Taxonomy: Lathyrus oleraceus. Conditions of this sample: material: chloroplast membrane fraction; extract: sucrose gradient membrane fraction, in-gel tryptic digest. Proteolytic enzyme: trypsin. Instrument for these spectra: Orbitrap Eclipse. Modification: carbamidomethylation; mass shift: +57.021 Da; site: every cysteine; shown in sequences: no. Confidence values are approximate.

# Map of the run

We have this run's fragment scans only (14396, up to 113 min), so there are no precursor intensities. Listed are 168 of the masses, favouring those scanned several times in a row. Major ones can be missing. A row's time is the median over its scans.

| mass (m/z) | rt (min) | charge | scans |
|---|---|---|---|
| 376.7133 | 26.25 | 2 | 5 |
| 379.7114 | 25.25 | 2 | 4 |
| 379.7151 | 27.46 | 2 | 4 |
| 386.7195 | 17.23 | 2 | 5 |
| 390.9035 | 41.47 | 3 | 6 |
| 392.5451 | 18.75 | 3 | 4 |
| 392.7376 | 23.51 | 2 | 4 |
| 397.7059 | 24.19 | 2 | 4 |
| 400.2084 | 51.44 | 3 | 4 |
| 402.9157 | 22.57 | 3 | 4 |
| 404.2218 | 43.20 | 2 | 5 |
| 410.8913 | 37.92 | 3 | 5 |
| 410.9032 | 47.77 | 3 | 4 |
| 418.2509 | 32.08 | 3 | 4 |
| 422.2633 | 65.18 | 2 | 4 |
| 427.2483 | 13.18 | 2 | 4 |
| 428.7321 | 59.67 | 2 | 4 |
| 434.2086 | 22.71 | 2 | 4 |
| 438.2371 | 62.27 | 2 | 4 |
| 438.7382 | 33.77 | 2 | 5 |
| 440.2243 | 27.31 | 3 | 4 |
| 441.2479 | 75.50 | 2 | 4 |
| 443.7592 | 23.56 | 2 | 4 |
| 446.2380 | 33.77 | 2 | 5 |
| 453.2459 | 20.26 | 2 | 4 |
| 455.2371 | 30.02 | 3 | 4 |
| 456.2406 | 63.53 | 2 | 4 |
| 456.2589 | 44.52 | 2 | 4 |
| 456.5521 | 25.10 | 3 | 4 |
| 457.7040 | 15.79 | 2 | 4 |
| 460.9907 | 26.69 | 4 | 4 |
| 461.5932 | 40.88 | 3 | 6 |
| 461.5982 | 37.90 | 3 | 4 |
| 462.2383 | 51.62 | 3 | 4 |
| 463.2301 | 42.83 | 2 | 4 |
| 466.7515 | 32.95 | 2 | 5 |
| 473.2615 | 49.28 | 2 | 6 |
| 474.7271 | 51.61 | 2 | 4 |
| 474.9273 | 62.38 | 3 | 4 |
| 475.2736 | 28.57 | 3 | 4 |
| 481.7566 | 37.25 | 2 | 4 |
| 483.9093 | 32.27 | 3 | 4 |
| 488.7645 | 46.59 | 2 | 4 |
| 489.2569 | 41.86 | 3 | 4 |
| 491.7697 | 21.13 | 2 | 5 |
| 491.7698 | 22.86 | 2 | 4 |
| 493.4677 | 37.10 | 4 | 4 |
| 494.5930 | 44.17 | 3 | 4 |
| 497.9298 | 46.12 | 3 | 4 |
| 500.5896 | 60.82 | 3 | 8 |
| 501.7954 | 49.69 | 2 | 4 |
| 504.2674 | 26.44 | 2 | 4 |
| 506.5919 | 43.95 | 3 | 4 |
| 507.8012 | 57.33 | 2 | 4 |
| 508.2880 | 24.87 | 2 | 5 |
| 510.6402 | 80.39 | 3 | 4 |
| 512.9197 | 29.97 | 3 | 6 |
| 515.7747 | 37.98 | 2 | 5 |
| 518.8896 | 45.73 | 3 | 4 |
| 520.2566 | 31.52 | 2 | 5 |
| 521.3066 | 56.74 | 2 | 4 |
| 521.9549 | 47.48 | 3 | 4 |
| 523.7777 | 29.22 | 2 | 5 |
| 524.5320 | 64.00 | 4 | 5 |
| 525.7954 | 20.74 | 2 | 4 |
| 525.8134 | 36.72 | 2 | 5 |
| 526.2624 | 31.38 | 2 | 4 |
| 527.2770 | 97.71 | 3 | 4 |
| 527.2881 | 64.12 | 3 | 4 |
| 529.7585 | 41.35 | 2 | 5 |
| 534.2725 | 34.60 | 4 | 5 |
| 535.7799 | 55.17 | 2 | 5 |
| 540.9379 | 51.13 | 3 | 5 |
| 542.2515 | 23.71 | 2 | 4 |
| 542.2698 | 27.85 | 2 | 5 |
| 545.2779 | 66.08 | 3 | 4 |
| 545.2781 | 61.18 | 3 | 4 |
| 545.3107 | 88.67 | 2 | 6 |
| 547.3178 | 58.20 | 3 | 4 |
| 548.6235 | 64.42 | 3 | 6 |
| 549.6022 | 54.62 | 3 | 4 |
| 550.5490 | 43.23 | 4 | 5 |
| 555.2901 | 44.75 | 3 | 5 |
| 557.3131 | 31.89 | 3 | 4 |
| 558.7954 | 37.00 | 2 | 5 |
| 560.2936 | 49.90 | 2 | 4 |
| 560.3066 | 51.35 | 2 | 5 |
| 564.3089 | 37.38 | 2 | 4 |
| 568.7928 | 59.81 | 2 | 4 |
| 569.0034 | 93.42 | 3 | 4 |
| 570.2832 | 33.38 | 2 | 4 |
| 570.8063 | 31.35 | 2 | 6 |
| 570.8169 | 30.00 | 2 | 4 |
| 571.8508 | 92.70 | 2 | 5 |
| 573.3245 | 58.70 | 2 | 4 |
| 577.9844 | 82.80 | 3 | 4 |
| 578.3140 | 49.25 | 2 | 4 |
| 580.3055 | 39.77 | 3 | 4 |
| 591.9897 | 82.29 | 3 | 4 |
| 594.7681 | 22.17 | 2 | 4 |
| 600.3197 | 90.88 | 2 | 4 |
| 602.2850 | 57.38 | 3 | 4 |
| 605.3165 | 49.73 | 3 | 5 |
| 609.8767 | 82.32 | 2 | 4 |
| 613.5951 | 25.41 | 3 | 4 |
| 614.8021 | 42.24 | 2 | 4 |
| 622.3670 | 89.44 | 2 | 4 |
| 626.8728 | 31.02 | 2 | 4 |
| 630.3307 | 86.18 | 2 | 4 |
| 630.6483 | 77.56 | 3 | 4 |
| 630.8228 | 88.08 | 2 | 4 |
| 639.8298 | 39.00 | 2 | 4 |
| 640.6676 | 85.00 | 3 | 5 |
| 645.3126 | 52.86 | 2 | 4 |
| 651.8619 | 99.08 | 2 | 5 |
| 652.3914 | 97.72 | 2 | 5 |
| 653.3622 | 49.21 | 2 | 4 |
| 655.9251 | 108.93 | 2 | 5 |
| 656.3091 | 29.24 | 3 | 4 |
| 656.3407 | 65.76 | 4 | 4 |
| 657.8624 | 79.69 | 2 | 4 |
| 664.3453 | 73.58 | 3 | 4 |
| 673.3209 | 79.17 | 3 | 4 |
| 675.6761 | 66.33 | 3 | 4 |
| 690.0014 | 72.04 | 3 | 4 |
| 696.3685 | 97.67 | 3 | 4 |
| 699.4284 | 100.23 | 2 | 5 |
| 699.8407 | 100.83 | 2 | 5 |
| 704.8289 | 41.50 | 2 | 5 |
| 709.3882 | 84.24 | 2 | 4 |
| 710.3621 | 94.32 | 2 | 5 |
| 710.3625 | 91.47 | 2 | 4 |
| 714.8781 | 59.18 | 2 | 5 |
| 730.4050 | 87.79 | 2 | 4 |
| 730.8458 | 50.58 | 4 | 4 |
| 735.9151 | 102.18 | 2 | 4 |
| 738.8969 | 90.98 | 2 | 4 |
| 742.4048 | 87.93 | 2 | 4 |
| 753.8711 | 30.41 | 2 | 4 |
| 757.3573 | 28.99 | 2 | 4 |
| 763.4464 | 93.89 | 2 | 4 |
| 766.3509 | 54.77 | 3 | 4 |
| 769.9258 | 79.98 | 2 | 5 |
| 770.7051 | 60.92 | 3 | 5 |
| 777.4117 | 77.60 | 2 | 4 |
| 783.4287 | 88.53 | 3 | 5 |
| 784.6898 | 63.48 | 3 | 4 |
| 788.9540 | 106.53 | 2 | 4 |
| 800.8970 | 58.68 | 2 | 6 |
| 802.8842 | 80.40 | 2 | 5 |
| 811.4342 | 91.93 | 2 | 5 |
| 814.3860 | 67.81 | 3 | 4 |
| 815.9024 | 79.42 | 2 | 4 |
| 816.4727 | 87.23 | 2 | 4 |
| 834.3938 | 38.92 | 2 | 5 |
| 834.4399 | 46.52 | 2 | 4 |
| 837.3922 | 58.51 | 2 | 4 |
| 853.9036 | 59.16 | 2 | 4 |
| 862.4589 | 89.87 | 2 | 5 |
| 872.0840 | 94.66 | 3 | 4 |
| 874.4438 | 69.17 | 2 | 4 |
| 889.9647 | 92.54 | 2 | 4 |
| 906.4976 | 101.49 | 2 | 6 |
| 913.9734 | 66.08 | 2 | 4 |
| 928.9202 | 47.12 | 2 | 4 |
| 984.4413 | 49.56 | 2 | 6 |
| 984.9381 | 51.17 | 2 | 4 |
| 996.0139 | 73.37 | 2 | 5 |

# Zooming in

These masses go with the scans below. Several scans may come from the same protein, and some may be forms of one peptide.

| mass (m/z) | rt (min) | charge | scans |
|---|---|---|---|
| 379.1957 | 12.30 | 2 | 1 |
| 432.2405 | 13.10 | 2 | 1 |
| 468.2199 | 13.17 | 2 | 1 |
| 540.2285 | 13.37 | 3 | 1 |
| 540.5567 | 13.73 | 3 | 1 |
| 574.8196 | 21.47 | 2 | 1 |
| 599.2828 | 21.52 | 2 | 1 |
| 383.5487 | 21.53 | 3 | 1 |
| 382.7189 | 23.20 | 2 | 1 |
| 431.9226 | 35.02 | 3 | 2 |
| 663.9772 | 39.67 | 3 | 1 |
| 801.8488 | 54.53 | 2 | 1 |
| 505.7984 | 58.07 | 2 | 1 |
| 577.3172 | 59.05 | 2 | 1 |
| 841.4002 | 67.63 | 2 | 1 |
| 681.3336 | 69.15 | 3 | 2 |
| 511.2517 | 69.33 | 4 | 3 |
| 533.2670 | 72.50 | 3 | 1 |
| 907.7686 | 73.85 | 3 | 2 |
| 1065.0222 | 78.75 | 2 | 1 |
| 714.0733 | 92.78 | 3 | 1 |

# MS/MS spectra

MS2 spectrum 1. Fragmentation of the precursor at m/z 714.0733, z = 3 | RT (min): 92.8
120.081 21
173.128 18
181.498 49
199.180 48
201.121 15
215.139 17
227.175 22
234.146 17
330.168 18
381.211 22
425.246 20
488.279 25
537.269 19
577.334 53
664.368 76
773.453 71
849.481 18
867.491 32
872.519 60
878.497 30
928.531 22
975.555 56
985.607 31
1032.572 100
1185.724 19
Proposed peptide: ILSQPSLAGLQGPTISPVFSK - 90%
Interpreted peaks:
120.081 21 immonium F
173.128 18 internal LS-CO
181.498 49 ?
199.180 48 a2
201.121 15 internal LS
215.139 17 internal TI
227.175 22 b2
234.146 17 y2
330.168 18 ?
381.211 22 y3
425.246 20 b4-NH3
488.279 25 y9^2+
537.269 19 ?
577.334 53 y5
664.368 76 y6
773.453 71 ?
849.481 18 b9-H2O
867.491 32 b9
872.519 60 ?
878.497 30 y8
928.531 22 ?
975.555 56 y9
985.607 31 ?
1032.572 100 y10
1185.724 19 ?
Probably mixed in: IESILVSLPLTSR/2 at m/z 714.43, with b3 330.17, y7 773.45, y8 872.52, y9 985.61, y11 1185.72

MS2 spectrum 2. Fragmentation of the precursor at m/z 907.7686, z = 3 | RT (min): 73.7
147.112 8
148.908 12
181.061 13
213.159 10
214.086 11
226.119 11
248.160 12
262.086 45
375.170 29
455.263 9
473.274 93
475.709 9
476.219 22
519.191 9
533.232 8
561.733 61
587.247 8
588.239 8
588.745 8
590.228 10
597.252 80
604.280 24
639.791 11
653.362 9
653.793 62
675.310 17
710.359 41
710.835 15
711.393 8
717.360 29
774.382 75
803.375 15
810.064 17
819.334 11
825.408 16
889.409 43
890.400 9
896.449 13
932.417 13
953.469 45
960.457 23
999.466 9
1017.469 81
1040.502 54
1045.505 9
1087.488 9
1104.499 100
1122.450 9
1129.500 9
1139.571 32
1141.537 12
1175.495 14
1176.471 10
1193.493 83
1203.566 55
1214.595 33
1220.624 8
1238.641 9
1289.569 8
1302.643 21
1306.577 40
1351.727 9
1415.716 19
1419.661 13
Proposed peptide: unknown

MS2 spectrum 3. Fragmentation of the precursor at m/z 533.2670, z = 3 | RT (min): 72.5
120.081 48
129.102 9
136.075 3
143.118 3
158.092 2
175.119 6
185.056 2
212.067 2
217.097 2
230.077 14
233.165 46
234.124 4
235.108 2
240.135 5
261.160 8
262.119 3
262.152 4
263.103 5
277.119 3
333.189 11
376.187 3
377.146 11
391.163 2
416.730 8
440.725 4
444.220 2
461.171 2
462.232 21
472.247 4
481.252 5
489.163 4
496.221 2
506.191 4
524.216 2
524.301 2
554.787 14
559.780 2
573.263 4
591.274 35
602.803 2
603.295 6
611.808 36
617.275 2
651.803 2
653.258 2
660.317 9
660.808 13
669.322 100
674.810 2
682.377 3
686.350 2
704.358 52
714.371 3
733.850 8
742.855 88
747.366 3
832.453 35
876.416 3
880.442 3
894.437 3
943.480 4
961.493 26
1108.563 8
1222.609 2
Proposed peptide: LFDNFEKLEEASR - 99%
Interpreted peaks:
120.081 48 immonium F
129.102 9 ?
136.075 3 ?
143.118 3 ?
158.092 2 y1-NH3
175.119 6 y1
185.056 2 ?
212.067 2 ?
217.097 2 ?
230.077 14 internal DN
233.165 46 a2
234.124 4 internal NF-CO
235.108 2 internal FD-CO
240.135 5 ?
261.160 8 b2
262.119 3 internal NF
262.152 4 y2
263.103 5 internal FD
277.119 3 internal FE
333.189 11 y3
376.187 3 b3
377.146 11 internal FDN
391.163 2 internal NFE
416.730 8 y7^2+
440.725 4 ?
444.220 2 y4-H2O
461.171 2 ?
462.232 21 y4
472.247 4 y8-H2O^2+
481.252 5 y8^2+
489.163 4 ?
496.221 2 ?
506.191 4 internal DNFE
524.216 2 internal FDNF
524.301 2 ?
554.787 14 y9^2+
559.780 2 b9-H2O^2+
573.263 4 y5-H2O
591.274 35 y5
602.803 2 y10-H2O^2+
603.295 6 y10-NH3^2+
611.808 36 y10^2+
617.275 2 ?
651.803 2 ?
653.258 2 ?
660.317 9 b11-NH3^2+
660.808 13 y11-NH3^2+
669.322 100 y11^2+
674.810 2 ?
682.377 3 ?
686.350 2 y6-H2O
704.358 52 y6
714.371 3 ?
733.850 8 y12-H2O^2+
742.855 88 y12^2+
747.366 3 ?
832.453 35 y7
876.416 3 ?
880.442 3 ?
894.437 3 b7
943.480 4 y8-H2O
961.493 26 y8
1108.563 8 y9
1222.609 2 y10

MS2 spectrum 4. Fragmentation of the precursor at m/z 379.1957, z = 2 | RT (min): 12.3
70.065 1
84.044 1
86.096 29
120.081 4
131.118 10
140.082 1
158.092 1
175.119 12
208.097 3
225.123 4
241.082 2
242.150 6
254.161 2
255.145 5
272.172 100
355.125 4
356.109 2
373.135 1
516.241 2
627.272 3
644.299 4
Proposed peptide: unidentified

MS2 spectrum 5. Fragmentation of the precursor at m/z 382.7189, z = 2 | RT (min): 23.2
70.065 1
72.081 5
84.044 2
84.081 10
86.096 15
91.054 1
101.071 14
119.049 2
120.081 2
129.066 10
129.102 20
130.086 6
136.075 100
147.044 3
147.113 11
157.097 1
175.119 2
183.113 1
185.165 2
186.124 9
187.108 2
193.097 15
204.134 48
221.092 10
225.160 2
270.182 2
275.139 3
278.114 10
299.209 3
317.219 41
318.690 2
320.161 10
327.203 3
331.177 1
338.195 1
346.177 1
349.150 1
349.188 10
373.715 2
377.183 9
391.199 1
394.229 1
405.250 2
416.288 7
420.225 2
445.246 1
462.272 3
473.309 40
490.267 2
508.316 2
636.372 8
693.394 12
Proposed peptide: AGYGVIGK - 99%
Interpreted peaks:
70.065 1 ?
72.081 5 immonium V
84.044 2 ?
84.081 10 immonium K-NH3
86.096 15 immonium L/I
91.054 1 ?
101.071 14 a2
119.049 2 ?
120.081 2 ?
129.066 10 b2
129.102 20 y1-H2O
130.086 6 y1-NH3
136.075 100 immonium Y
147.044 3 ?
147.113 11 y1
157.097 1 internal GV
175.119 2 ?
183.113 1 ?
185.165 2 ?
186.124 9 y2-H2O
187.108 2 y2-NH3
193.097 15 internal GY-CO
204.134 48 y2
221.092 10 internal GY
225.160 2 ?
270.182 2 internal GVI
275.139 3 ?
278.114 10 internal GYG
299.209 3 y3-H2O
317.219 41 y3
318.690 2 y6^2+
320.161 10 internal YGV
327.203 3 internal GVIG
331.177 1 ?
338.195 1 ?
346.177 1 ?
349.150 1 b4
349.188 10 ?
373.715 2 prec-H2O^2+
377.183 9 internal GYGV
391.199 1 ?
394.229 1 ?
405.250 2 ?
416.288 7 y4
420.225 2 ?
445.246 1 ?
462.272 3 ?
473.309 40 y5
490.267 2 ?
508.316 2 ?
636.372 8 y6
693.394 12 y7

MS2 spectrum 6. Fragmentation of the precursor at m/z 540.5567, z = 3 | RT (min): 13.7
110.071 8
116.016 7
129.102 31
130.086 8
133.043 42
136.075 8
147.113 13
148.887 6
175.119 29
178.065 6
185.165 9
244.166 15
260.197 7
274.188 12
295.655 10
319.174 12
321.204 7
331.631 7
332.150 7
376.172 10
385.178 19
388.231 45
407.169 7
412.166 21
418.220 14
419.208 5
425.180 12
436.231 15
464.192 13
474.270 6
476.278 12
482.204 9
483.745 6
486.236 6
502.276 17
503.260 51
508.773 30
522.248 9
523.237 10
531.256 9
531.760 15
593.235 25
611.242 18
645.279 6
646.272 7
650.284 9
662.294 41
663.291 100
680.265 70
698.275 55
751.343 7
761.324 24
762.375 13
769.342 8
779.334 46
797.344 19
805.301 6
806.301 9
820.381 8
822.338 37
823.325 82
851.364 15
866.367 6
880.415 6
Proposed peptide: ESAHGESVCCN[+0.9840]NVR - 95%
Interpreted peaks:
110.071 8 immonium H
116.016 7 ?
129.102 31 ?
130.086 8 ?
133.043 42 immonium C(cam)
136.075 8 ?
147.113 13 ?
148.887 6 ?
175.119 29 y1
178.065 6 ?
185.165 9 ?
244.166 15 ?
260.197 7 ?
274.188 12 y2
295.655 10 ?
319.174 12 ?
321.204 7 ?
331.631 7 ?
332.150 7 y5^2+
376.172 10 ?
385.178 19 ?
388.231 45 y3
407.169 7 b4-H2O
412.166 21 y6^2+
418.220 14 ?
419.208 5 ?
425.180 12 b4
436.231 15 ?
464.192 13 b5-H2O
474.270 6 ?
476.278 12 ?
482.204 9 b5
483.745 6 ?
486.236 6 y4-NH3
502.276 17 ?
503.260 51 y4
508.773 30 ?
522.248 9 ?
523.237 10 ?
531.256 9 ?
531.760 15 ?
593.235 25 b6-H2O
611.242 18 b6
645.279 6 ?
646.272 7 y5-NH3
650.284 9 ?
662.294 41 ?
663.291 100 y5
680.265 70 b7-H2O
698.275 55 b7
751.343 7 ?
761.324 24 ?
762.375 13 ?
769.342 8 ?
779.334 46 b8-H2O
797.344 19 b8
805.301 6 ?
806.301 9 y6-NH3
820.381 8 ?
822.338 37 ?
823.325 82 y6
851.364 15 ?
866.367 6 ?
880.415 6 ?

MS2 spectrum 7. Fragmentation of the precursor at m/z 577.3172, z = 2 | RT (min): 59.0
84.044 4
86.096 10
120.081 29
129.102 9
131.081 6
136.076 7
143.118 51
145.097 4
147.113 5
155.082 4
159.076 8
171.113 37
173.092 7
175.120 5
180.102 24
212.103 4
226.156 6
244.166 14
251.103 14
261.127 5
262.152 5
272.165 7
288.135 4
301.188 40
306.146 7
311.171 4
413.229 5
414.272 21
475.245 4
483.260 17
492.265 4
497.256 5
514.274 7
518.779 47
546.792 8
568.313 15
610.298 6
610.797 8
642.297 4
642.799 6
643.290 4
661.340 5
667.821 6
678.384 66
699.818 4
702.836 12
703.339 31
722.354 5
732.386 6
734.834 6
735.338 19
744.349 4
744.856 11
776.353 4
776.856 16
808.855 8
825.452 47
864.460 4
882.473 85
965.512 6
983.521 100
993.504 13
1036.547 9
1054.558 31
Proposed peptide: VATGFTYLGPK - 99%
Interpreted peaks:
84.044 4 ?
86.096 10 immonium L/I
120.081 29 immonium F
129.102 9 y1-H2O
131.081 6 internal TG-CO
136.076 7 immonium Y
143.118 51 a2
145.097 4 internal AT-CO
147.113 5 y1
155.082 4 internal GP
159.076 8 internal TG
171.113 37 b2
173.092 7 internal AT
175.120 5 ?
180.102 24 ?
212.103 4 ?
226.156 6 y2-H2O
244.166 14 y2
251.103 14 ?
261.127 5 ?
262.152 5 ?
272.165 7 ?
288.135 4 internal TGF-H2O
301.188 40 y3
306.146 7 internal TGF
311.171 4 b4-H2O
413.229 5 y7^2+
414.272 21 y4
475.245 4 ?
483.260 17 y9-H2O^2+
492.265 4 y9^2+
497.256 5 ?
514.274 7 ?
518.779 47 y10-H2O^2+
546.792 8 ?
568.313 15 prec-H2O^2+
610.298 6 ?
610.797 8 ?
642.297 4 ?
642.799 6 ?
643.290 4 ?
661.340 5 ?
667.821 6 ?
678.384 66 y6
699.818 4 ?
702.836 12 ?
703.339 31 ?
722.354 5 b7-H2O
732.386 6 ?
734.834 6 ?
735.338 19 ?
744.349 4 ?
744.856 11 ?
776.353 4 ?
776.856 16 ?
808.855 8 ?
825.452 47 y7
864.460 4 y8-H2O
882.473 85 y8
965.512 6 y9-H2O
983.521 100 y9
993.504 13 ?
1036.547 9 y10-H2O
1054.558 31 y10

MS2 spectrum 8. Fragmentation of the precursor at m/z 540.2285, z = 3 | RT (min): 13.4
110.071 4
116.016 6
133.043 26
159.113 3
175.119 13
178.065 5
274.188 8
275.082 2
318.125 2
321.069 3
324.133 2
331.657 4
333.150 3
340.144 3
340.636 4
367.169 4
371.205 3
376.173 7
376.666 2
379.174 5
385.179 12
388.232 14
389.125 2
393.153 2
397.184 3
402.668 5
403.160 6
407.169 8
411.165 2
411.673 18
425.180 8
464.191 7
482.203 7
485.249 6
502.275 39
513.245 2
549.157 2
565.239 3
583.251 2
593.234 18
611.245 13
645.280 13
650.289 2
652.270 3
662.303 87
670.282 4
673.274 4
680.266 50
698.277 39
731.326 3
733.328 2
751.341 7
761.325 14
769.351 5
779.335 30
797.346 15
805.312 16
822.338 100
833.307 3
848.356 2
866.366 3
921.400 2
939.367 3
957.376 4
Against scan 6, this peptide measures about 0.98 Da lighter. The peaks in common include scan 6's b4, b5, b6, b7, b8, y1, y2 and y3. Moved by the same mass, divided by the ion's charge: that scan's y4 to 502.28, y5 to 662.30, y5^2+ to 331.66, y6 to 822.34, y6^2+ to 411.67.
Proposed peptide: ESAHGESVCCNNVR - 99%
Interpreted peaks:
110.071 4 immonium H
116.016 6 ?
133.043 26 immonium C(cam)
159.113 3 ?
175.119 13 y1
178.065 5 ?
274.188 8 y2
275.082 2 internal CN
318.125 2 ?
321.069 3 internal CC
324.133 2 internal HGE
331.657 4 y5^2+
333.150 3 ?
340.144 3 ?
340.636 4 b7-H2O^2+
367.169 4 ?
371.205 3 y3-NH3
376.173 7 ?
376.666 2 ?
379.174 5 ?
385.179 12 ?
388.232 14 y3
389.125 2 internal CNN
393.153 2 ?
397.184 3 a4
402.668 5 ?
403.160 6 y6-NH3^2+
407.169 8 b4-H2O
411.165 2 internal HGES
411.673 18 y6^2+
425.180 8 b4
464.191 7 b5-H2O
482.203 7 b5
485.249 6 y4-NH3
502.275 39 y4
513.245 2 ?
549.157 2 internal CCNN
565.239 3 ?
583.251 2 a6
593.234 18 b6-H2O
611.245 13 b6
645.280 13 y5-NH3
650.289 2 ?
652.270 3 ?
662.303 87 y5
670.282 4 a7
673.274 4 ?
680.266 50 b7-H2O
698.277 39 b7
731.326 3 ?
733.328 2 ?
751.341 7 ?
761.325 14 ?
769.351 5 a8
779.335 30 b8-H2O
797.346 15 b8
805.312 16 y6-NH3
822.338 100 y6
833.307 3 ?
848.356 2 ?
866.366 3 ?
921.400 2 y7
939.367 3 b9-H2O
957.376 4 b9

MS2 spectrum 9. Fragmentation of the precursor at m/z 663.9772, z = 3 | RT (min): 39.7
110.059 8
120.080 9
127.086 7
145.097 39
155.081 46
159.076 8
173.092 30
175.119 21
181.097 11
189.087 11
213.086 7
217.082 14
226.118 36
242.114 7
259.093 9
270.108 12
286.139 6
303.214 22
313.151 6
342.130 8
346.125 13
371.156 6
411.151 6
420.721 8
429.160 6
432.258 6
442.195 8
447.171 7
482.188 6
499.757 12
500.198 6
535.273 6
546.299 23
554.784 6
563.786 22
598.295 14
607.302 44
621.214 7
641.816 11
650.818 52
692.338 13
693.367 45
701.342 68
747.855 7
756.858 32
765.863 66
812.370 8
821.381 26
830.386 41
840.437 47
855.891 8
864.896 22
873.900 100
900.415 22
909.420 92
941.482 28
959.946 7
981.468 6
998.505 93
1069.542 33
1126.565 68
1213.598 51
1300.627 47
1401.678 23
Proposed peptide: ATASEETSSGAGTFFNEKR - 99%
Interpreted peaks:
110.059 8 ?
120.080 9 immonium F
127.086 7 ?
145.097 39 a2
155.081 46 b2-H2O
159.076 8 internal AS
173.092 30 b2
175.119 21 y1
181.097 11 ?
189.087 11 internal TS
213.086 7 ?
217.082 14 internal SE
226.118 36 b3-H2O
242.114 7 ?
259.093 9 internal EE
270.108 12 ?
286.139 6 ?
303.214 22 y2
313.151 6 b4-H2O
342.130 8 ?
346.125 13 internal SEE
371.156 6 ?
411.151 6 ?
420.721 8 y6^2+
429.160 6 ?
432.258 6 y3
442.195 8 b5-H2O
447.171 7 internal SEET
482.188 6 ?
499.757 12 y8^2+
500.198 6 ?
535.273 6 y9^2+
546.299 23 y4
554.784 6 y10-H2O^2+
563.786 22 y10^2+
598.295 14 y11-H2O^2+
607.302 44 y11^2+
621.214 7 ?
641.816 11 y12-H2O^2+
650.818 52 y12^2+
692.338 13 y13-H2O^2+
693.367 45 y5
701.342 68 y13^2+
747.855 7 ?
756.858 32 y14-H2O^2+
765.863 66 y14^2+
812.370 8 ?
821.381 26 y15-H2O^2+
830.386 41 y15^2+
840.437 47 y6
855.891 8 ?
864.896 22 y16-H2O^2+
873.900 100 y16^2+
900.415 22 y17-H2O^2+
909.420 92 y17^2+
941.482 28 y7
959.946 7 y18^2+
981.468 6 ?
998.505 93 y8
1069.542 33 y9
1126.565 68 y10
1213.598 51 y11
1300.627 47 y12
1401.678 23 y13

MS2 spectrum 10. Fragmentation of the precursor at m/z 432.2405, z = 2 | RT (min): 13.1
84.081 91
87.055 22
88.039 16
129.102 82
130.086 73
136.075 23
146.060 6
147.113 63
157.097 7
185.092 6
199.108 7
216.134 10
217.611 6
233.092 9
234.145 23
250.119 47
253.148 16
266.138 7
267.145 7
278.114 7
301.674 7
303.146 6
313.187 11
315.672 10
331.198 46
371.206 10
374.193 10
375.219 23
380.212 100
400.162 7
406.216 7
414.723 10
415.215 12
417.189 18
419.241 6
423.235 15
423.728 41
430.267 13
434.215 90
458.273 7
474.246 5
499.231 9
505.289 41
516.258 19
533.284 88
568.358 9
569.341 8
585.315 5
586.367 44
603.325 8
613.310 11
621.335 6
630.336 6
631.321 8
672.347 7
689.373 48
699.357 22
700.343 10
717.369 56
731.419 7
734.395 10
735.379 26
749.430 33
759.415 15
Proposed peptide: NYRVPSK - 99%
Interpreted peaks:
84.081 91 immonium K-NH3
87.055 22 a1
88.039 16 ?
129.102 82 y1-H2O
130.086 73 y1-NH3
136.075 23 immonium Y
146.060 6 ?
147.113 63 y1
157.097 7 internal PS-CO
185.092 6 internal PS
199.108 7 ?
216.134 10 y2-H2O
217.611 6 ?
233.092 9 ?
234.145 23 y2
250.119 47 a2
253.148 16 ?
266.138 7 ?
267.145 7 b4^2+
278.114 7 b2
301.674 7 ?
303.146 6 ?
313.187 11 y3-H2O
315.672 10 b5^2+
331.198 46 y3
371.206 10 ?
374.193 10 ?
375.219 23 y6^2+
380.212 100 ?
400.162 7 ?
406.216 7 a3
414.723 10 ?
415.215 12 ?
417.189 18 b3-NH3
419.241 6 internal YRV
423.235 15 prec-H2O^2+
423.728 41 prec-NH3^2+
430.267 13 y4
434.215 90 b3
458.273 7 ?
474.246 5 ?
499.231 9 ?
505.289 41 a4
516.258 19 b4-NH3
533.284 88 b4
568.358 9 y5-H2O
569.341 8 y5-NH3
585.315 5 ?
586.367 44 y5
603.325 8 ?
613.310 11 b5-NH3
621.335 6 ?
630.336 6 b5
631.321 8 ?
672.347 7 ?
689.373 48 a6
699.357 22 b6-H2O
700.343 10 b6-NH3
717.369 56 b6
731.419 7 y6-H2O
734.395 10 ?
735.379 26 ?
749.430 33 y6
759.415 15 ?

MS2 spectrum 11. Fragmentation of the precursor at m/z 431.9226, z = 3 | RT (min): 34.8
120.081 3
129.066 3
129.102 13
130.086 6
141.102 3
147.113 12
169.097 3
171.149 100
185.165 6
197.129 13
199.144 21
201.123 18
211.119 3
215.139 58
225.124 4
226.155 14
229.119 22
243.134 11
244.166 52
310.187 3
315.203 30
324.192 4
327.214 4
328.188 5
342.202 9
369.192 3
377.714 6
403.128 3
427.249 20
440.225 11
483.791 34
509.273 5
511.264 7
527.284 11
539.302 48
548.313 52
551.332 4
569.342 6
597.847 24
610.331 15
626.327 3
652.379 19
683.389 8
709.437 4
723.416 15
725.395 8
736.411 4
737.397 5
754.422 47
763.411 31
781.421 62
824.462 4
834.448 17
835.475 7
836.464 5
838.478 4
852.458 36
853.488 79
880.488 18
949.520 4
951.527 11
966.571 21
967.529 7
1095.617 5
Proposed peptide: VVEIVARPDAPK - 99%
Interpreted peaks:
120.081 3 ?
129.066 3 ?
129.102 13 y1-H2O
130.086 6 y1-NH3
141.102 3 internal AP-CO
147.113 12 y1
169.097 3 internal AP
171.149 100 a2
185.165 6 ?
197.129 13 ?
199.144 21 b2
201.123 18 internal VE-CO
211.119 3 ?
215.139 58 internal EI-CO
225.124 4 internal EI-H2O
226.155 14 y2-H2O
229.119 22 internal VE
243.134 11 internal EI
244.166 52 y2
310.187 3 ?
315.203 30 y3
324.192 4 internal VEI-H2O
327.214 4 internal VAR
328.188 5 b3
342.202 9 internal VEI
369.192 3 ?
377.714 6 y7^2+
403.128 3 ?
427.249 20 y8^2+
440.225 11 internal ARPD
483.791 34 y9^2+
509.273 5 y5-H2O
511.264 7 ?
527.284 11 y5
539.302 48 y10-H2O^2+
548.313 52 y10^2+
551.332 4 ?
569.342 6 ?
597.847 24 y11^2+
610.331 15 ?
626.327 3 ?
652.379 19 ?
683.389 8 y6
709.437 4 ?
723.416 15 ?
725.395 8 ?
736.411 4 y7-H2O
737.397 5 y7-NH3
754.422 47 y7
763.411 31 ?
781.421 62 ?
824.462 4 ?
834.448 17 ?
835.475 7 y8-H2O
836.464 5 y8-NH3
838.478 4 ?
852.458 36 ?
853.488 79 y8
880.488 18 ?
949.520 4 ?
951.527 11 ?
966.571 21 y9
967.529 7 ?
1095.617 5 y10

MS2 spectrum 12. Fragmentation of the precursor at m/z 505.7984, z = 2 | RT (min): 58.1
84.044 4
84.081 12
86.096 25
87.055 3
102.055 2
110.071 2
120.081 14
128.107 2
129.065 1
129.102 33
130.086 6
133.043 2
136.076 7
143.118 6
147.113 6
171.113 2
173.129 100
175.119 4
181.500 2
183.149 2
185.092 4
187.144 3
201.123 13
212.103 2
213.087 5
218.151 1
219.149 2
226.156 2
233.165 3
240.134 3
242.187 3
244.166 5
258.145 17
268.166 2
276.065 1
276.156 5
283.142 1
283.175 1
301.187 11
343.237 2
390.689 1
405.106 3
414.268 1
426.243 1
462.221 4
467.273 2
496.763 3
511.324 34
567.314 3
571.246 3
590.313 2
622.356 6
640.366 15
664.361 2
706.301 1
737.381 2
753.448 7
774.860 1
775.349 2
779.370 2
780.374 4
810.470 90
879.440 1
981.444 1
Proposed peptide: SLGLEPLGPK - 99%
Interpreted peaks:
84.044 4 immonium E-H2O
84.081 12 immonium K-NH3
86.096 25 immonium L/I
87.055 3 ?
102.055 2 immonium E
110.071 2 ?
120.081 14 ?
128.107 2 ?
129.065 1 ?
129.102 33 y1-H2O
130.086 6 y1-NH3
133.043 2 ?
136.076 7 ?
143.118 6 internal LG-CO
147.113 6 y1
171.113 2 internal LG
173.129 100 a2
175.119 4 ?
181.500 2 ?
183.149 2 ?
185.092 4 ?
187.144 3 ?
201.123 13 b2
212.103 2 ?
213.087 5 ?
218.151 1 ?
219.149 2 ?
226.156 2 y2-H2O
233.165 3 ?
240.134 3 b3-H2O
242.187 3 ?
244.166 5 y2
258.145 17 b3
268.166 2 internal PLG
276.065 1 ?
276.156 5 ?
283.142 1 ?
283.175 1 y3-H2O
301.187 11 y3
343.237 2 ?
390.689 1 ?
405.106 3 ?
414.268 1 y4
426.243 1 ?
462.221 4 ?
467.273 2 ?
496.763 3 ?
511.324 34 y5
567.314 3 ?
571.246 3 ?
590.313 2 ?
622.356 6 y6-H2O
640.366 15 y6
664.361 2 ?
706.301 1 ?
737.381 2 ?
753.448 7 y7
774.860 1 ?
775.349 2 ?
779.370 2 ?
780.374 4 ?
810.470 90 y8
879.440 1 ?
981.444 1 ?

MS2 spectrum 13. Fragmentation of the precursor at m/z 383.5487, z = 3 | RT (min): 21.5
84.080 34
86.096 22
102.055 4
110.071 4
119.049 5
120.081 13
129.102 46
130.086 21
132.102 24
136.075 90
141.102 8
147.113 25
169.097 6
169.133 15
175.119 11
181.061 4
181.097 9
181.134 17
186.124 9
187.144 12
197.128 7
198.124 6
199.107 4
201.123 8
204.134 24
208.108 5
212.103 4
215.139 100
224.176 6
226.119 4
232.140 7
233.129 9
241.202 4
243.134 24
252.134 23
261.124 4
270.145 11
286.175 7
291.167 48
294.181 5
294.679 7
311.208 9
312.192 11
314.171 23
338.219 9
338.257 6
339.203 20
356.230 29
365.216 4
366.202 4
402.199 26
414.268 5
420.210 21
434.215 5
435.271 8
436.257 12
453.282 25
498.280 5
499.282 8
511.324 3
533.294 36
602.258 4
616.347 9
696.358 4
Proposed peptide: KLNPYLESGK - 99%
Interpreted peaks:
84.080 34 immonium K-NH3
86.096 22 immonium L/I
102.055 4 immonium E
110.071 4 ?
119.049 5 ?
120.081 13 ?
129.102 46 y1-H2O
130.086 21 y1-NH3
132.102 24 ?
136.075 90 immonium Y
141.102 8 ?
147.113 25 y1
169.097 6 ?
169.133 15 ?
175.119 11 ?
181.061 4 ?
181.097 9 ?
181.134 17 ?
186.124 9 y2-H2O
187.144 12 ?
197.128 7 ?
198.124 6 ?
199.107 4 ?
201.123 8 ?
204.134 24 y2
208.108 5 ?
212.103 4 internal NP
215.139 100 internal LE-CO
224.176 6 b2-H2O
226.119 4 ?
232.140 7 ?
233.129 9 internal PY-CO
241.202 4 ?
243.134 24 internal LE
252.134 23 ?
261.124 4 internal PY
270.145 11 ?
286.175 7 ?
291.167 48 y3
294.181 5 ?
294.679 7 ?
311.208 9 ?
312.192 11 ?
314.171 23 ?
338.219 9 b3-H2O
338.257 6 ?
339.203 20 b3-NH3
356.230 29 b3
365.216 4 b6^2+
366.202 4 ?
402.199 26 y4-H2O
414.268 5 ?
420.210 21 y4
434.215 5 ?
435.271 8 b4-H2O
436.257 12 b4-NH3
453.282 25 b4
498.280 5 ?
499.282 8 ?
511.324 3 ?
533.294 36 y5
602.258 4 ?
616.347 9 b5
696.358 4 y6

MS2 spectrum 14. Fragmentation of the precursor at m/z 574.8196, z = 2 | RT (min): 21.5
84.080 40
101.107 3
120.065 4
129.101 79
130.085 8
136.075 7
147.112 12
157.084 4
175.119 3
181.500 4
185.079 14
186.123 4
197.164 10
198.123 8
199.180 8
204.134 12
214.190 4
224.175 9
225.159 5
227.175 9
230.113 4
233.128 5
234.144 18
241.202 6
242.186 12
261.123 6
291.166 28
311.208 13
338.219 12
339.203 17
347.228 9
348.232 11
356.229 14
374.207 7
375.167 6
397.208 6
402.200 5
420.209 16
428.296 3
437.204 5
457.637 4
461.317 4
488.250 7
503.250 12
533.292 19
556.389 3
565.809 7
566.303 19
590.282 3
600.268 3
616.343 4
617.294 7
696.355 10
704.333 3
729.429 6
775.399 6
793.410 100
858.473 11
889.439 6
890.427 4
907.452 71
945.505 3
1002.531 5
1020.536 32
The same neutral mass as scan 13, at another charge and at about the same time. Recurring here: that scan's b3, b5, y1, y2, y3, y4, y5 and y6.
Proposed peptide: KLNPYLESGK - 99%
Interpreted peaks:
84.080 40 immonium K-NH3
101.107 3 a1
120.065 4 ?
129.101 79 y1-H2O
130.085 8 y1-NH3
136.075 7 immonium Y
147.112 12 y1
157.084 4 ?
175.119 3 ?
181.500 4 ?
185.079 14 ?
186.123 4 y2-H2O
197.164 10 ?
198.123 8 ?
199.180 8 ?
204.134 12 y2
214.190 4 a2
224.175 9 b2-H2O
225.159 5 b2-NH3
227.175 9 ?
230.113 4 ?
233.128 5 internal PY-CO
234.144 18 ?
241.202 6 ?
242.186 12 b2
261.123 6 internal PY
291.166 28 y3
311.208 13 ?
338.219 12 b3-H2O
339.203 17 b3-NH3
347.228 9 ?
348.232 11 ?
356.229 14 b3
374.207 7 internal PYL
375.167 6 internal NPY
397.208 6 y7^2+
402.200 5 y4-H2O
420.209 16 y4
428.296 3 ?
437.204 5 ?
457.637 4 ?
461.317 4 ?
488.250 7 internal LNPY
503.250 12 internal PYLE
533.292 19 y5
556.389 3 ?
565.809 7 prec-H2O^2+
566.303 19 prec-NH3^2+
590.282 3 internal PYLES
600.268 3 ?
616.343 4 b5
617.294 7 ?
696.355 10 y6
704.333 3 ?
729.429 6 b6
775.399 6 y7-H2O
793.410 100 y7
858.473 11 b7
889.439 6 y8-H2O
890.427 4 y8-NH3
907.452 71 y8
945.505 3 b8
1002.531 5 b9
1020.536 32 y9

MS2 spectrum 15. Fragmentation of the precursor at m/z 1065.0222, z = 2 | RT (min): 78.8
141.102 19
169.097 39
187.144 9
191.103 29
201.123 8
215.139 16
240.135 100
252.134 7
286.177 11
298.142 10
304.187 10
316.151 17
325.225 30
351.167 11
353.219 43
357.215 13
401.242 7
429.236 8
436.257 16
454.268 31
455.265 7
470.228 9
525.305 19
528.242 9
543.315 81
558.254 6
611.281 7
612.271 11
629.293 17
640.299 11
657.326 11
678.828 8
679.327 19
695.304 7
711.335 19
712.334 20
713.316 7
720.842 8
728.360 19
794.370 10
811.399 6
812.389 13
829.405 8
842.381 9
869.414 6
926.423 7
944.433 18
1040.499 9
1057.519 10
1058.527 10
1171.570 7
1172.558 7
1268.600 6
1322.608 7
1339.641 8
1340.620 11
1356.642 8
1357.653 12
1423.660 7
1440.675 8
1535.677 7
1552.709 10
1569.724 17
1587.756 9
Proposed peptide: VTDLNNATDLNNATEPAALTA - 99%
Interpreted peaks:
141.102 19 ?
169.097 39 ?
187.144 9 ?
191.103 29 y2
201.123 8 b2
215.139 16 ?
240.135 100 internal PAA
252.134 7 ?
286.177 11 y3-H2O
298.142 10 b3-H2O
304.187 10 y3
316.151 17 b3
325.225 30 ?
351.167 11 ?
353.219 43 internal PAAL
357.215 13 y4-H2O
401.242 7 a4
429.236 8 b4
436.257 16 ?
454.268 31 internal PAALT
455.265 7 ?
470.228 9 ?
525.305 19 y6-H2O
528.242 9 ?
543.315 81 y6
558.254 6 ?
611.281 7 ?
612.271 11 ?
629.293 17 ?
640.299 11 b6-NH3
657.326 11 b6
678.828 8 ?
679.327 19 ?
695.304 7 ?
711.335 19 b7-NH3
712.334 20 ?
713.316 7 ?
720.842 8 ?
728.360 19 b7
794.370 10 ?
811.399 6 b8-H2O
812.389 13 ?
829.405 8 b8
842.381 9 ?
869.414 6 ?
926.423 7 b9-H2O
944.433 18 b9
1040.499 9 b10-NH3
1057.519 10 b10
1058.527 10 b10 isotope
1171.570 7 b11
1172.558 7 ?
1268.600 6 ?
1322.608 7 ?
1339.641 8 ?
1340.620 11 ?
1356.642 8 b13
1357.653 12 b13 isotope
1423.660 7 ?
1440.675 8 b14-NH3
1535.677 7 ?
1552.709 10 ?
1569.724 17 ?
1587.756 9 ?

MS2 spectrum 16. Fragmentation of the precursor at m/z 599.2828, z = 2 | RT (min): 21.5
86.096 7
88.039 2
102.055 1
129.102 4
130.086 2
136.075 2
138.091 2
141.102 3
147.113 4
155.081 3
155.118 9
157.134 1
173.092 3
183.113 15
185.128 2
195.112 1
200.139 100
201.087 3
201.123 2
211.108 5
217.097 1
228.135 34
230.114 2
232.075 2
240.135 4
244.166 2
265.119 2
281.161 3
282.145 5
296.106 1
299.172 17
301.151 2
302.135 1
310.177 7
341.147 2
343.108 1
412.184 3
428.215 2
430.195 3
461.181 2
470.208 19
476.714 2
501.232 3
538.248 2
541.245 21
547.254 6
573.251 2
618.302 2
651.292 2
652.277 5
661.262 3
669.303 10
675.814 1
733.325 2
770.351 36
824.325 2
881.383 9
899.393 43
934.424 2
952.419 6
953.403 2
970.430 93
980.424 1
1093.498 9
Proposed peptide: NLAETQACYK - 99%
Interpreted peaks:
86.096 7 immonium L/I
88.039 2 ?
102.055 1 immonium E
129.102 4 y1-H2O
130.086 2 y1-NH3
136.075 2 immonium Y
138.091 2 ?
141.102 3 ?
147.113 4 y1
155.081 3 ?
155.118 9 ?
157.134 1 internal LA-CO
173.092 3 internal AE-CO
183.113 15 ?
185.128 2 internal LA
195.112 1 ?
200.139 100 a2
201.087 3 internal AE
201.123 2 ?
211.108 5 b2-NH3
217.097 1 ?
228.135 34 b2
230.114 2 internal TQ
232.075 2 internal AC
240.135 4 ?
244.166 2 ?
265.119 2 ?
281.161 3 b3-H2O
282.145 5 b3-NH3
296.106 1 ?
299.172 17 b3
301.151 2 internal TQA
302.135 1 internal AET
310.177 7 y2
341.147 2 ?
343.108 1 ?
412.184 3 ?
428.215 2 b4
430.195 3 internal AETQ
461.181 2 internal TQAC
470.208 19 y3
476.714 2 y8-H2O^2+
501.232 3 ?
538.248 2 ?
541.245 21 y4
547.254 6 ?
573.251 2 ?
618.302 2 ?
651.292 2 ?
652.277 5 y5-NH3
661.262 3 ?
669.303 10 y5
675.814 1 ?
733.325 2 ?
770.351 36 y6
824.325 2 ?
881.383 9 y7-H2O
899.393 43 y7
934.424 2 ?
952.419 6 y8-H2O
953.403 2 y8-NH3
970.430 93 y8
980.424 1 ?
1093.498 9 ?

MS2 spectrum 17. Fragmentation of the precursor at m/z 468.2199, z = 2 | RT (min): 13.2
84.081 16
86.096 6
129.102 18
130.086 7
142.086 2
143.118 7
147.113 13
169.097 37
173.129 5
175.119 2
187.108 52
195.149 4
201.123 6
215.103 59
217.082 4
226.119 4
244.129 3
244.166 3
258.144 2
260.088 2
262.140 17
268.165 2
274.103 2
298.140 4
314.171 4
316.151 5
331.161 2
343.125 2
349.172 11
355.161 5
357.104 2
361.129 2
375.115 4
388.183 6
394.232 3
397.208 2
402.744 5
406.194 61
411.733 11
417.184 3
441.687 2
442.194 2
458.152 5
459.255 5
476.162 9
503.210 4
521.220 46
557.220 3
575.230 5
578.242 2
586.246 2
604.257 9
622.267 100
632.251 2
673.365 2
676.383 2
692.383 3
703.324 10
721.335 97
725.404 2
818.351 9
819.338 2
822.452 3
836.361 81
Proposed peptide: VDVTDGSDK - 99%
Interpreted peaks:
84.081 16 immonium K-NH3
86.096 6 ?
129.102 18 y1-H2O
130.086 7 y1-NH3
142.086 2 ?
143.118 7 ?
147.113 13 y1
169.097 37 ?
173.129 5 internal VT-CO
175.119 2 ?
187.108 52 a2
195.149 4 ?
201.123 6 internal VT
215.103 59 b2
217.082 4 internal TD
226.119 4 ?
244.129 3 y2-H2O
244.166 3 ?
258.144 2 ?
260.088 2 internal DGS
262.140 17 y2
268.165 2 ?
274.103 2 internal TDG
298.140 4 internal DVT-H2O
314.171 4 b3
316.151 5 internal DVT
331.161 2 y3-H2O
343.125 2 ?
349.172 11 y3
355.161 5 ?
357.104 2 ?
361.129 2 ?
375.115 4 internal DGSD
388.183 6 y4-H2O
394.232 3 ?
397.208 2 b4-H2O
402.744 5 ?
406.194 61 y4
411.733 11 ?
417.184 3 ?
441.687 2 ?
442.194 2 ?
458.152 5 ?
459.255 5 ?
476.162 9 ?
503.210 4 y5-H2O
521.220 46 y5
557.220 3 ?
575.230 5 ?
578.242 2 ?
586.246 2 ?
604.257 9 y6-H2O
622.267 100 y6
632.251 2 ?
673.365 2 ?
676.383 2 ?
692.383 3 ?
703.324 10 y7-H2O
721.335 97 y7
725.404 2 ?
818.351 9 y8-H2O
819.338 2 y8-NH3
822.452 3 ?
836.361 81 y8

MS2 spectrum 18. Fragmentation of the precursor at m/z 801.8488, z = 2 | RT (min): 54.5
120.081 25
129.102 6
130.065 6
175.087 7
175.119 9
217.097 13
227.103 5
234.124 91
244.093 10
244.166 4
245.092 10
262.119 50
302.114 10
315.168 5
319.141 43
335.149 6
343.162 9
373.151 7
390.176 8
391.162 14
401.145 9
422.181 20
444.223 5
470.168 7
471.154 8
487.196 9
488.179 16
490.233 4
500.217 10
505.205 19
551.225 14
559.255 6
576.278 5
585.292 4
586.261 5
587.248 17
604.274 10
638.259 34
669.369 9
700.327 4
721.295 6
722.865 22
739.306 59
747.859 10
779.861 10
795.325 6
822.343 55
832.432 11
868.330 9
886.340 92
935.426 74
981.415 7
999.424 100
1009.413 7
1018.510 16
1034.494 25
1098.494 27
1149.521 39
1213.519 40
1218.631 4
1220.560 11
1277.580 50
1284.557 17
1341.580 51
Proposed peptide: NFGADVIM[+15.9949]TSESCR - 99%
Interpreted peaks:
120.081 25 immonium F
129.102 6 ?
130.065 6 ?
175.087 7 ?
175.119 9 y1
217.097 13 ?
227.103 5 ?
234.124 91 a2
244.093 10 internal GAD
244.166 4 ?
245.092 10 b2-NH3
262.119 50 b2
302.114 10 b3-NH3
315.168 5 ?
319.141 43 b3
335.149 6 y2
343.162 9 internal GADV
373.151 7 b4-NH3
390.176 8 b4
391.162 14 internal FGAD
401.145 9 ?
422.181 20 y3
444.223 5 ?
470.168 7 ?
471.154 8 ?
487.196 9 b5-H2O
488.179 16 b5-NH3
490.233 4 ?
500.217 10 y8^2+
505.205 19 b5
551.225 14 y4
559.255 6 ?
576.278 5 a6
585.292 4 ?
586.261 5 b6-H2O
587.248 17 b6-NH3
604.274 10 b6
638.259 34 y5
669.369 9 ?
700.327 4 b7-NH3
721.295 6 y6-H2O
722.865 22 ?
739.306 59 y6
747.859 10 ?
779.861 10 ?
795.325 6 ?
822.343 55 y7-CH4SO
832.432 11 ?
868.330 9 y7-H2O
886.340 92 y7
935.426 74 y8-CH4SO
981.415 7 y8-H2O
999.424 100 y8
1009.413 7 ?
1018.510 16 ?
1034.494 25 y9-CH4SO
1098.494 27 y9
1149.521 39 y10-CH4SO
1213.519 40 y10
1218.631 4 ?
1220.560 11 y11-CH4SO
1277.580 50 y12-CH4SO
1284.557 17 y11
1341.580 51 y12

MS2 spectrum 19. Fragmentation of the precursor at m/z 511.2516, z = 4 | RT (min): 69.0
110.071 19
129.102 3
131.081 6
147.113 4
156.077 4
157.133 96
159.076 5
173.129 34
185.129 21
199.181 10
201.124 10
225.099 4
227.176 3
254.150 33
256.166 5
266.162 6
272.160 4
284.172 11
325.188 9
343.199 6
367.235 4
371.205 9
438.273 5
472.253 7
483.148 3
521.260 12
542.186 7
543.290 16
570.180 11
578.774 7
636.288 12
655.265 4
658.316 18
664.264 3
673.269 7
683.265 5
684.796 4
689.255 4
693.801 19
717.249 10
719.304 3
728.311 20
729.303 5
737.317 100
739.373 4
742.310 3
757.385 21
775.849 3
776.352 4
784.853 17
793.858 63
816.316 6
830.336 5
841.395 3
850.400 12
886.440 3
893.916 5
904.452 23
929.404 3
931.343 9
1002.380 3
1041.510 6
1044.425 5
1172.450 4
Proposed peptide: AIASLLSDDDHFVDATSHK - 99%
Interpreted peaks:
110.071 19 immonium H
129.102 3 y1-H2O
131.081 6 internal AS-CO
147.113 4 y1
156.077 4 ?
157.133 96 a2
159.076 5 internal AS
173.129 34 internal SL-CO
185.129 21 b2
199.181 10 internal LL-CO
201.124 10 internal SL
225.099 4 internal SH
227.176 3 internal LL
254.150 33 internal IAS-H2O
256.166 5 b3
266.162 6 y2-H2O
272.160 4 internal IAS
284.172 11 y2
325.188 9 b4-H2O
343.199 6 b4
367.235 4 ?
371.205 9 y3
438.273 5 b5-H2O
472.253 7 y4
483.148 3 internal DDDH
521.260 12 y9^2+
542.186 7 ?
543.290 16 y5
570.180 11 ?
578.774 7 y10^2+
636.288 12 y11^2+
655.265 4 ?
658.316 18 y6
664.264 3 ?
673.269 7 ?
683.265 5 ?
684.796 4 y12-H2O^2+
689.255 4 ?
693.801 19 y12^2+
717.249 10 ?
719.304 3 ?
728.311 20 y13-H2O^2+
729.303 5 ?
737.317 100 y13^2+
739.373 4 y7-H2O
742.310 3 ?
757.385 21 y7
775.849 3 ?
776.352 4 ?
784.853 17 y14-H2O^2+
793.858 63 y14^2+
816.316 6 ?
830.336 5 ?
841.395 3 y15-H2O^2+
850.400 12 y15^2+
886.440 3 ?
893.916 5 y16^2+
904.452 23 y8
929.404 3 ?
931.343 9 ?
1002.380 3 ?
1041.510 6 y9
1044.425 5 ?
1172.450 4 ?

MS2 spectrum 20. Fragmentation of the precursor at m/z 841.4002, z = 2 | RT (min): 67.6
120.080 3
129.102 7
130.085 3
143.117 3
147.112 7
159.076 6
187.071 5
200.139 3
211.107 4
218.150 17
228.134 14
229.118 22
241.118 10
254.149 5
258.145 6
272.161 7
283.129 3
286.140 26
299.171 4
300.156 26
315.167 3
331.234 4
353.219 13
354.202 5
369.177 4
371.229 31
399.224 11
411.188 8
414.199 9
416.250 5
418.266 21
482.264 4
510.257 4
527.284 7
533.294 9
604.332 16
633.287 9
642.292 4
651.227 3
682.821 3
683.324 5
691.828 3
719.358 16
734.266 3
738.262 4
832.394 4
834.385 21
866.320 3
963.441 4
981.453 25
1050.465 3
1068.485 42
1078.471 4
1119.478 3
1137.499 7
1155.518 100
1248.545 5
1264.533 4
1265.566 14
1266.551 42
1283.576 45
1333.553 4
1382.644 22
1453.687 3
Proposed peptide: not identified

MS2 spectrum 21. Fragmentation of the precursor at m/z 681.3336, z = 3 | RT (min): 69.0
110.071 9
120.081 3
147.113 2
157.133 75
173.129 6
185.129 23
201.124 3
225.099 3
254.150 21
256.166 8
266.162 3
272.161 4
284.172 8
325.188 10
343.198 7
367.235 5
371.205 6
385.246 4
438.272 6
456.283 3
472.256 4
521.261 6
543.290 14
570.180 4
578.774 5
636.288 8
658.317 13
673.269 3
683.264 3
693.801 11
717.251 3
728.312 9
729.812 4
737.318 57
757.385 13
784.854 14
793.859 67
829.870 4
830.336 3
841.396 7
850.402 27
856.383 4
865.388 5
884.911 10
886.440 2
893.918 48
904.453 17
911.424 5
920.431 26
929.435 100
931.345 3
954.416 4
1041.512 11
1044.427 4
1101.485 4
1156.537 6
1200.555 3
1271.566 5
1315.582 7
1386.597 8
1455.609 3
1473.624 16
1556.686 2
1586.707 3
Same neutral mass as scan 19, at another charge and at about the same time. The peaks in common include that scan's y9^2+, y10^2+, y11^2+, y12^2+, y13^2+, y14^2+, y15^2+ and y16^2+.
Proposed peptide: AIASLLSDDDHFVDATSHK - 99%
Interpreted peaks:
110.071 9 immonium H
120.081 3 immonium F
147.113 2 y1
157.133 75 a2
173.129 6 internal SL-CO
185.129 23 b2
201.124 3 internal SL
225.099 3 internal SH
254.150 21 internal IAS-H2O
256.166 8 b3
266.162 3 y2-H2O
272.161 4 internal IAS
284.172 8 y2
325.188 10 b4-H2O
343.198 7 b4
367.235 5 ?
371.205 6 y3
385.246 4 internal IASL
438.272 6 b5-H2O
456.283 3 b5
472.256 4 y4
521.261 6 y9^2+
543.290 14 y5
570.180 4 ?
578.774 5 y10^2+
636.288 8 y11^2+
658.317 13 y6
673.269 3 ?
683.264 3 ?
693.801 11 y12^2+
717.251 3 ?
728.312 9 y13-H2O^2+
729.812 4 ?
737.318 57 y13^2+
757.385 13 y7
784.854 14 y14-H2O^2+
793.859 67 y14^2+
829.870 4 ?
830.336 3 ?
841.396 7 y15-H2O^2+
850.402 27 y15^2+
856.383 4 ?
865.388 5 ?
884.911 10 y16-H2O^2+
886.440 2 ?
893.918 48 y16^2+
904.453 17 y8
911.424 5 ?
920.431 26 y17-H2O^2+
929.435 100 y17^2+
931.345 3 ?
954.416 4 ?
1041.512 11 y9
1044.427 4 ?
1101.485 4 ?
1156.537 6 y10
1200.555 3 ?
1271.566 5 y11
1315.582 7 ?
1386.597 8 y12
1455.609 3 y13-H2O
1473.624 16 y13
1556.686 2 ?
1586.707 3 y14

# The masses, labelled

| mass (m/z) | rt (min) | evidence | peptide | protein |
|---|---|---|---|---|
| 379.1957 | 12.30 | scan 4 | unassigned | - |
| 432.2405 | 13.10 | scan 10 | NYRVPSK | Uncharacterized protein (A0A9D5AG35) |
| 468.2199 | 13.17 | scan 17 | VDVTDGSDK | NAD(P)-binding domain-containing protein (A0A9D4X7J3) |
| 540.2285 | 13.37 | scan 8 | ESAHGESVCCNNVR | Uncharacterized protein (A0A9D5AG35) |
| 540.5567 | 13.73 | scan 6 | ESAHGESVCCN[+0.9840]NVR | Uncharacterized protein (A0A9D5AG35) |
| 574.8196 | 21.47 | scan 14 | KLNPYLESGK | Enoyl reductase (ER) domain-containing protein (A0A9D4XEI3) |
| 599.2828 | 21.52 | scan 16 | NLAETQACYK | Uncharacterized protein (A0A9D5AHJ7) |
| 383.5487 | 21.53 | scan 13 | KLNPYLESGK | Enoyl reductase (ER) domain-containing protein (A0A9D4XEI3) |
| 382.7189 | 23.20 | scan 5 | AGYGVIGK | Variant 2 (A0A9D4Y6L2) |
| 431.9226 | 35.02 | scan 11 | VVEIVARPDAPK | NAD(P)-binding domain-containing protein (A0A9D4X7J3) |
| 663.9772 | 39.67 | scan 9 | ATASEETSSGAGTFFNEKR | Cyanobacterial aminoacyl-tRNA synthetase CAAD domain-containing protein (A0A9D4YDW2) |
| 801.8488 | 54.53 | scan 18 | NFGADVIM[+15.9949]TSESCR | 3-deoxy-manno-octulosonate cytidylyltransferase (A0A9D5AMJ8) |
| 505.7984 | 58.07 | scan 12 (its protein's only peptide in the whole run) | SLGLEPLGPK | Toprim domain-containing protein (A0A9D5BND9) (rests on one peptide) |
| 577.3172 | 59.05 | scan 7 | VATGFTYLGPK | ATP phosphoribosyltransferase (A0A9D5H1A3) |
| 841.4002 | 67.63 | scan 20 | unassigned | - |
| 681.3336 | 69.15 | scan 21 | AIASLLSDDDHFVDATSHK | Uncharacterized protein (A0A9D5AG35) |
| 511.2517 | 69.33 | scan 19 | AIASLLSDDDHFVDATSHK | Uncharacterized protein (A0A9D5AG35) |
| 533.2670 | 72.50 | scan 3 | LFDNFEKLEEASR | Uncharacterized protein (A0A9D5AHJ7) |
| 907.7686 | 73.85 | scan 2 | unassigned | - |
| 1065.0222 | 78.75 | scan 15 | VTDLNNATDLNNATEPAALTA | Biotin carboxylase (A0A9D4VGS8) |
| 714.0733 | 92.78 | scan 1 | ILSQPSLAGLQGPTISPVFSK | ATP phosphoribosyltransferase (A0A9D5H1A3) |

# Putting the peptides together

- Scans 1 and 7: 2 peptides of ATP phosphoribosyltransferase (KIW84_015875, A0A9D5H1A3). These scans cover residues 260-270 and 383-403 of its 464 residues.
- Scans 3 and 16: 2 peptides of Uncharacterized protein (KIW84_057006, A0A9D5AHJ7). These scans cover residues 186-198 and 201-210 of its 230 residues.
- Scans 6, 8, 10, 19 and 21: 3 peptides of Uncharacterized protein (KIW84_053031, A0A9D5AG35). These scans cover residues 149-155, 164-182 and 189-202 of its 246 residues.
- Scans 11 and 17: 2 peptides of NAD(P)-binding domain-containing protein (KIW84_041239, A0A9D4X7J3). These scans cover residues 109-117 and 267-278 of its 291 residues.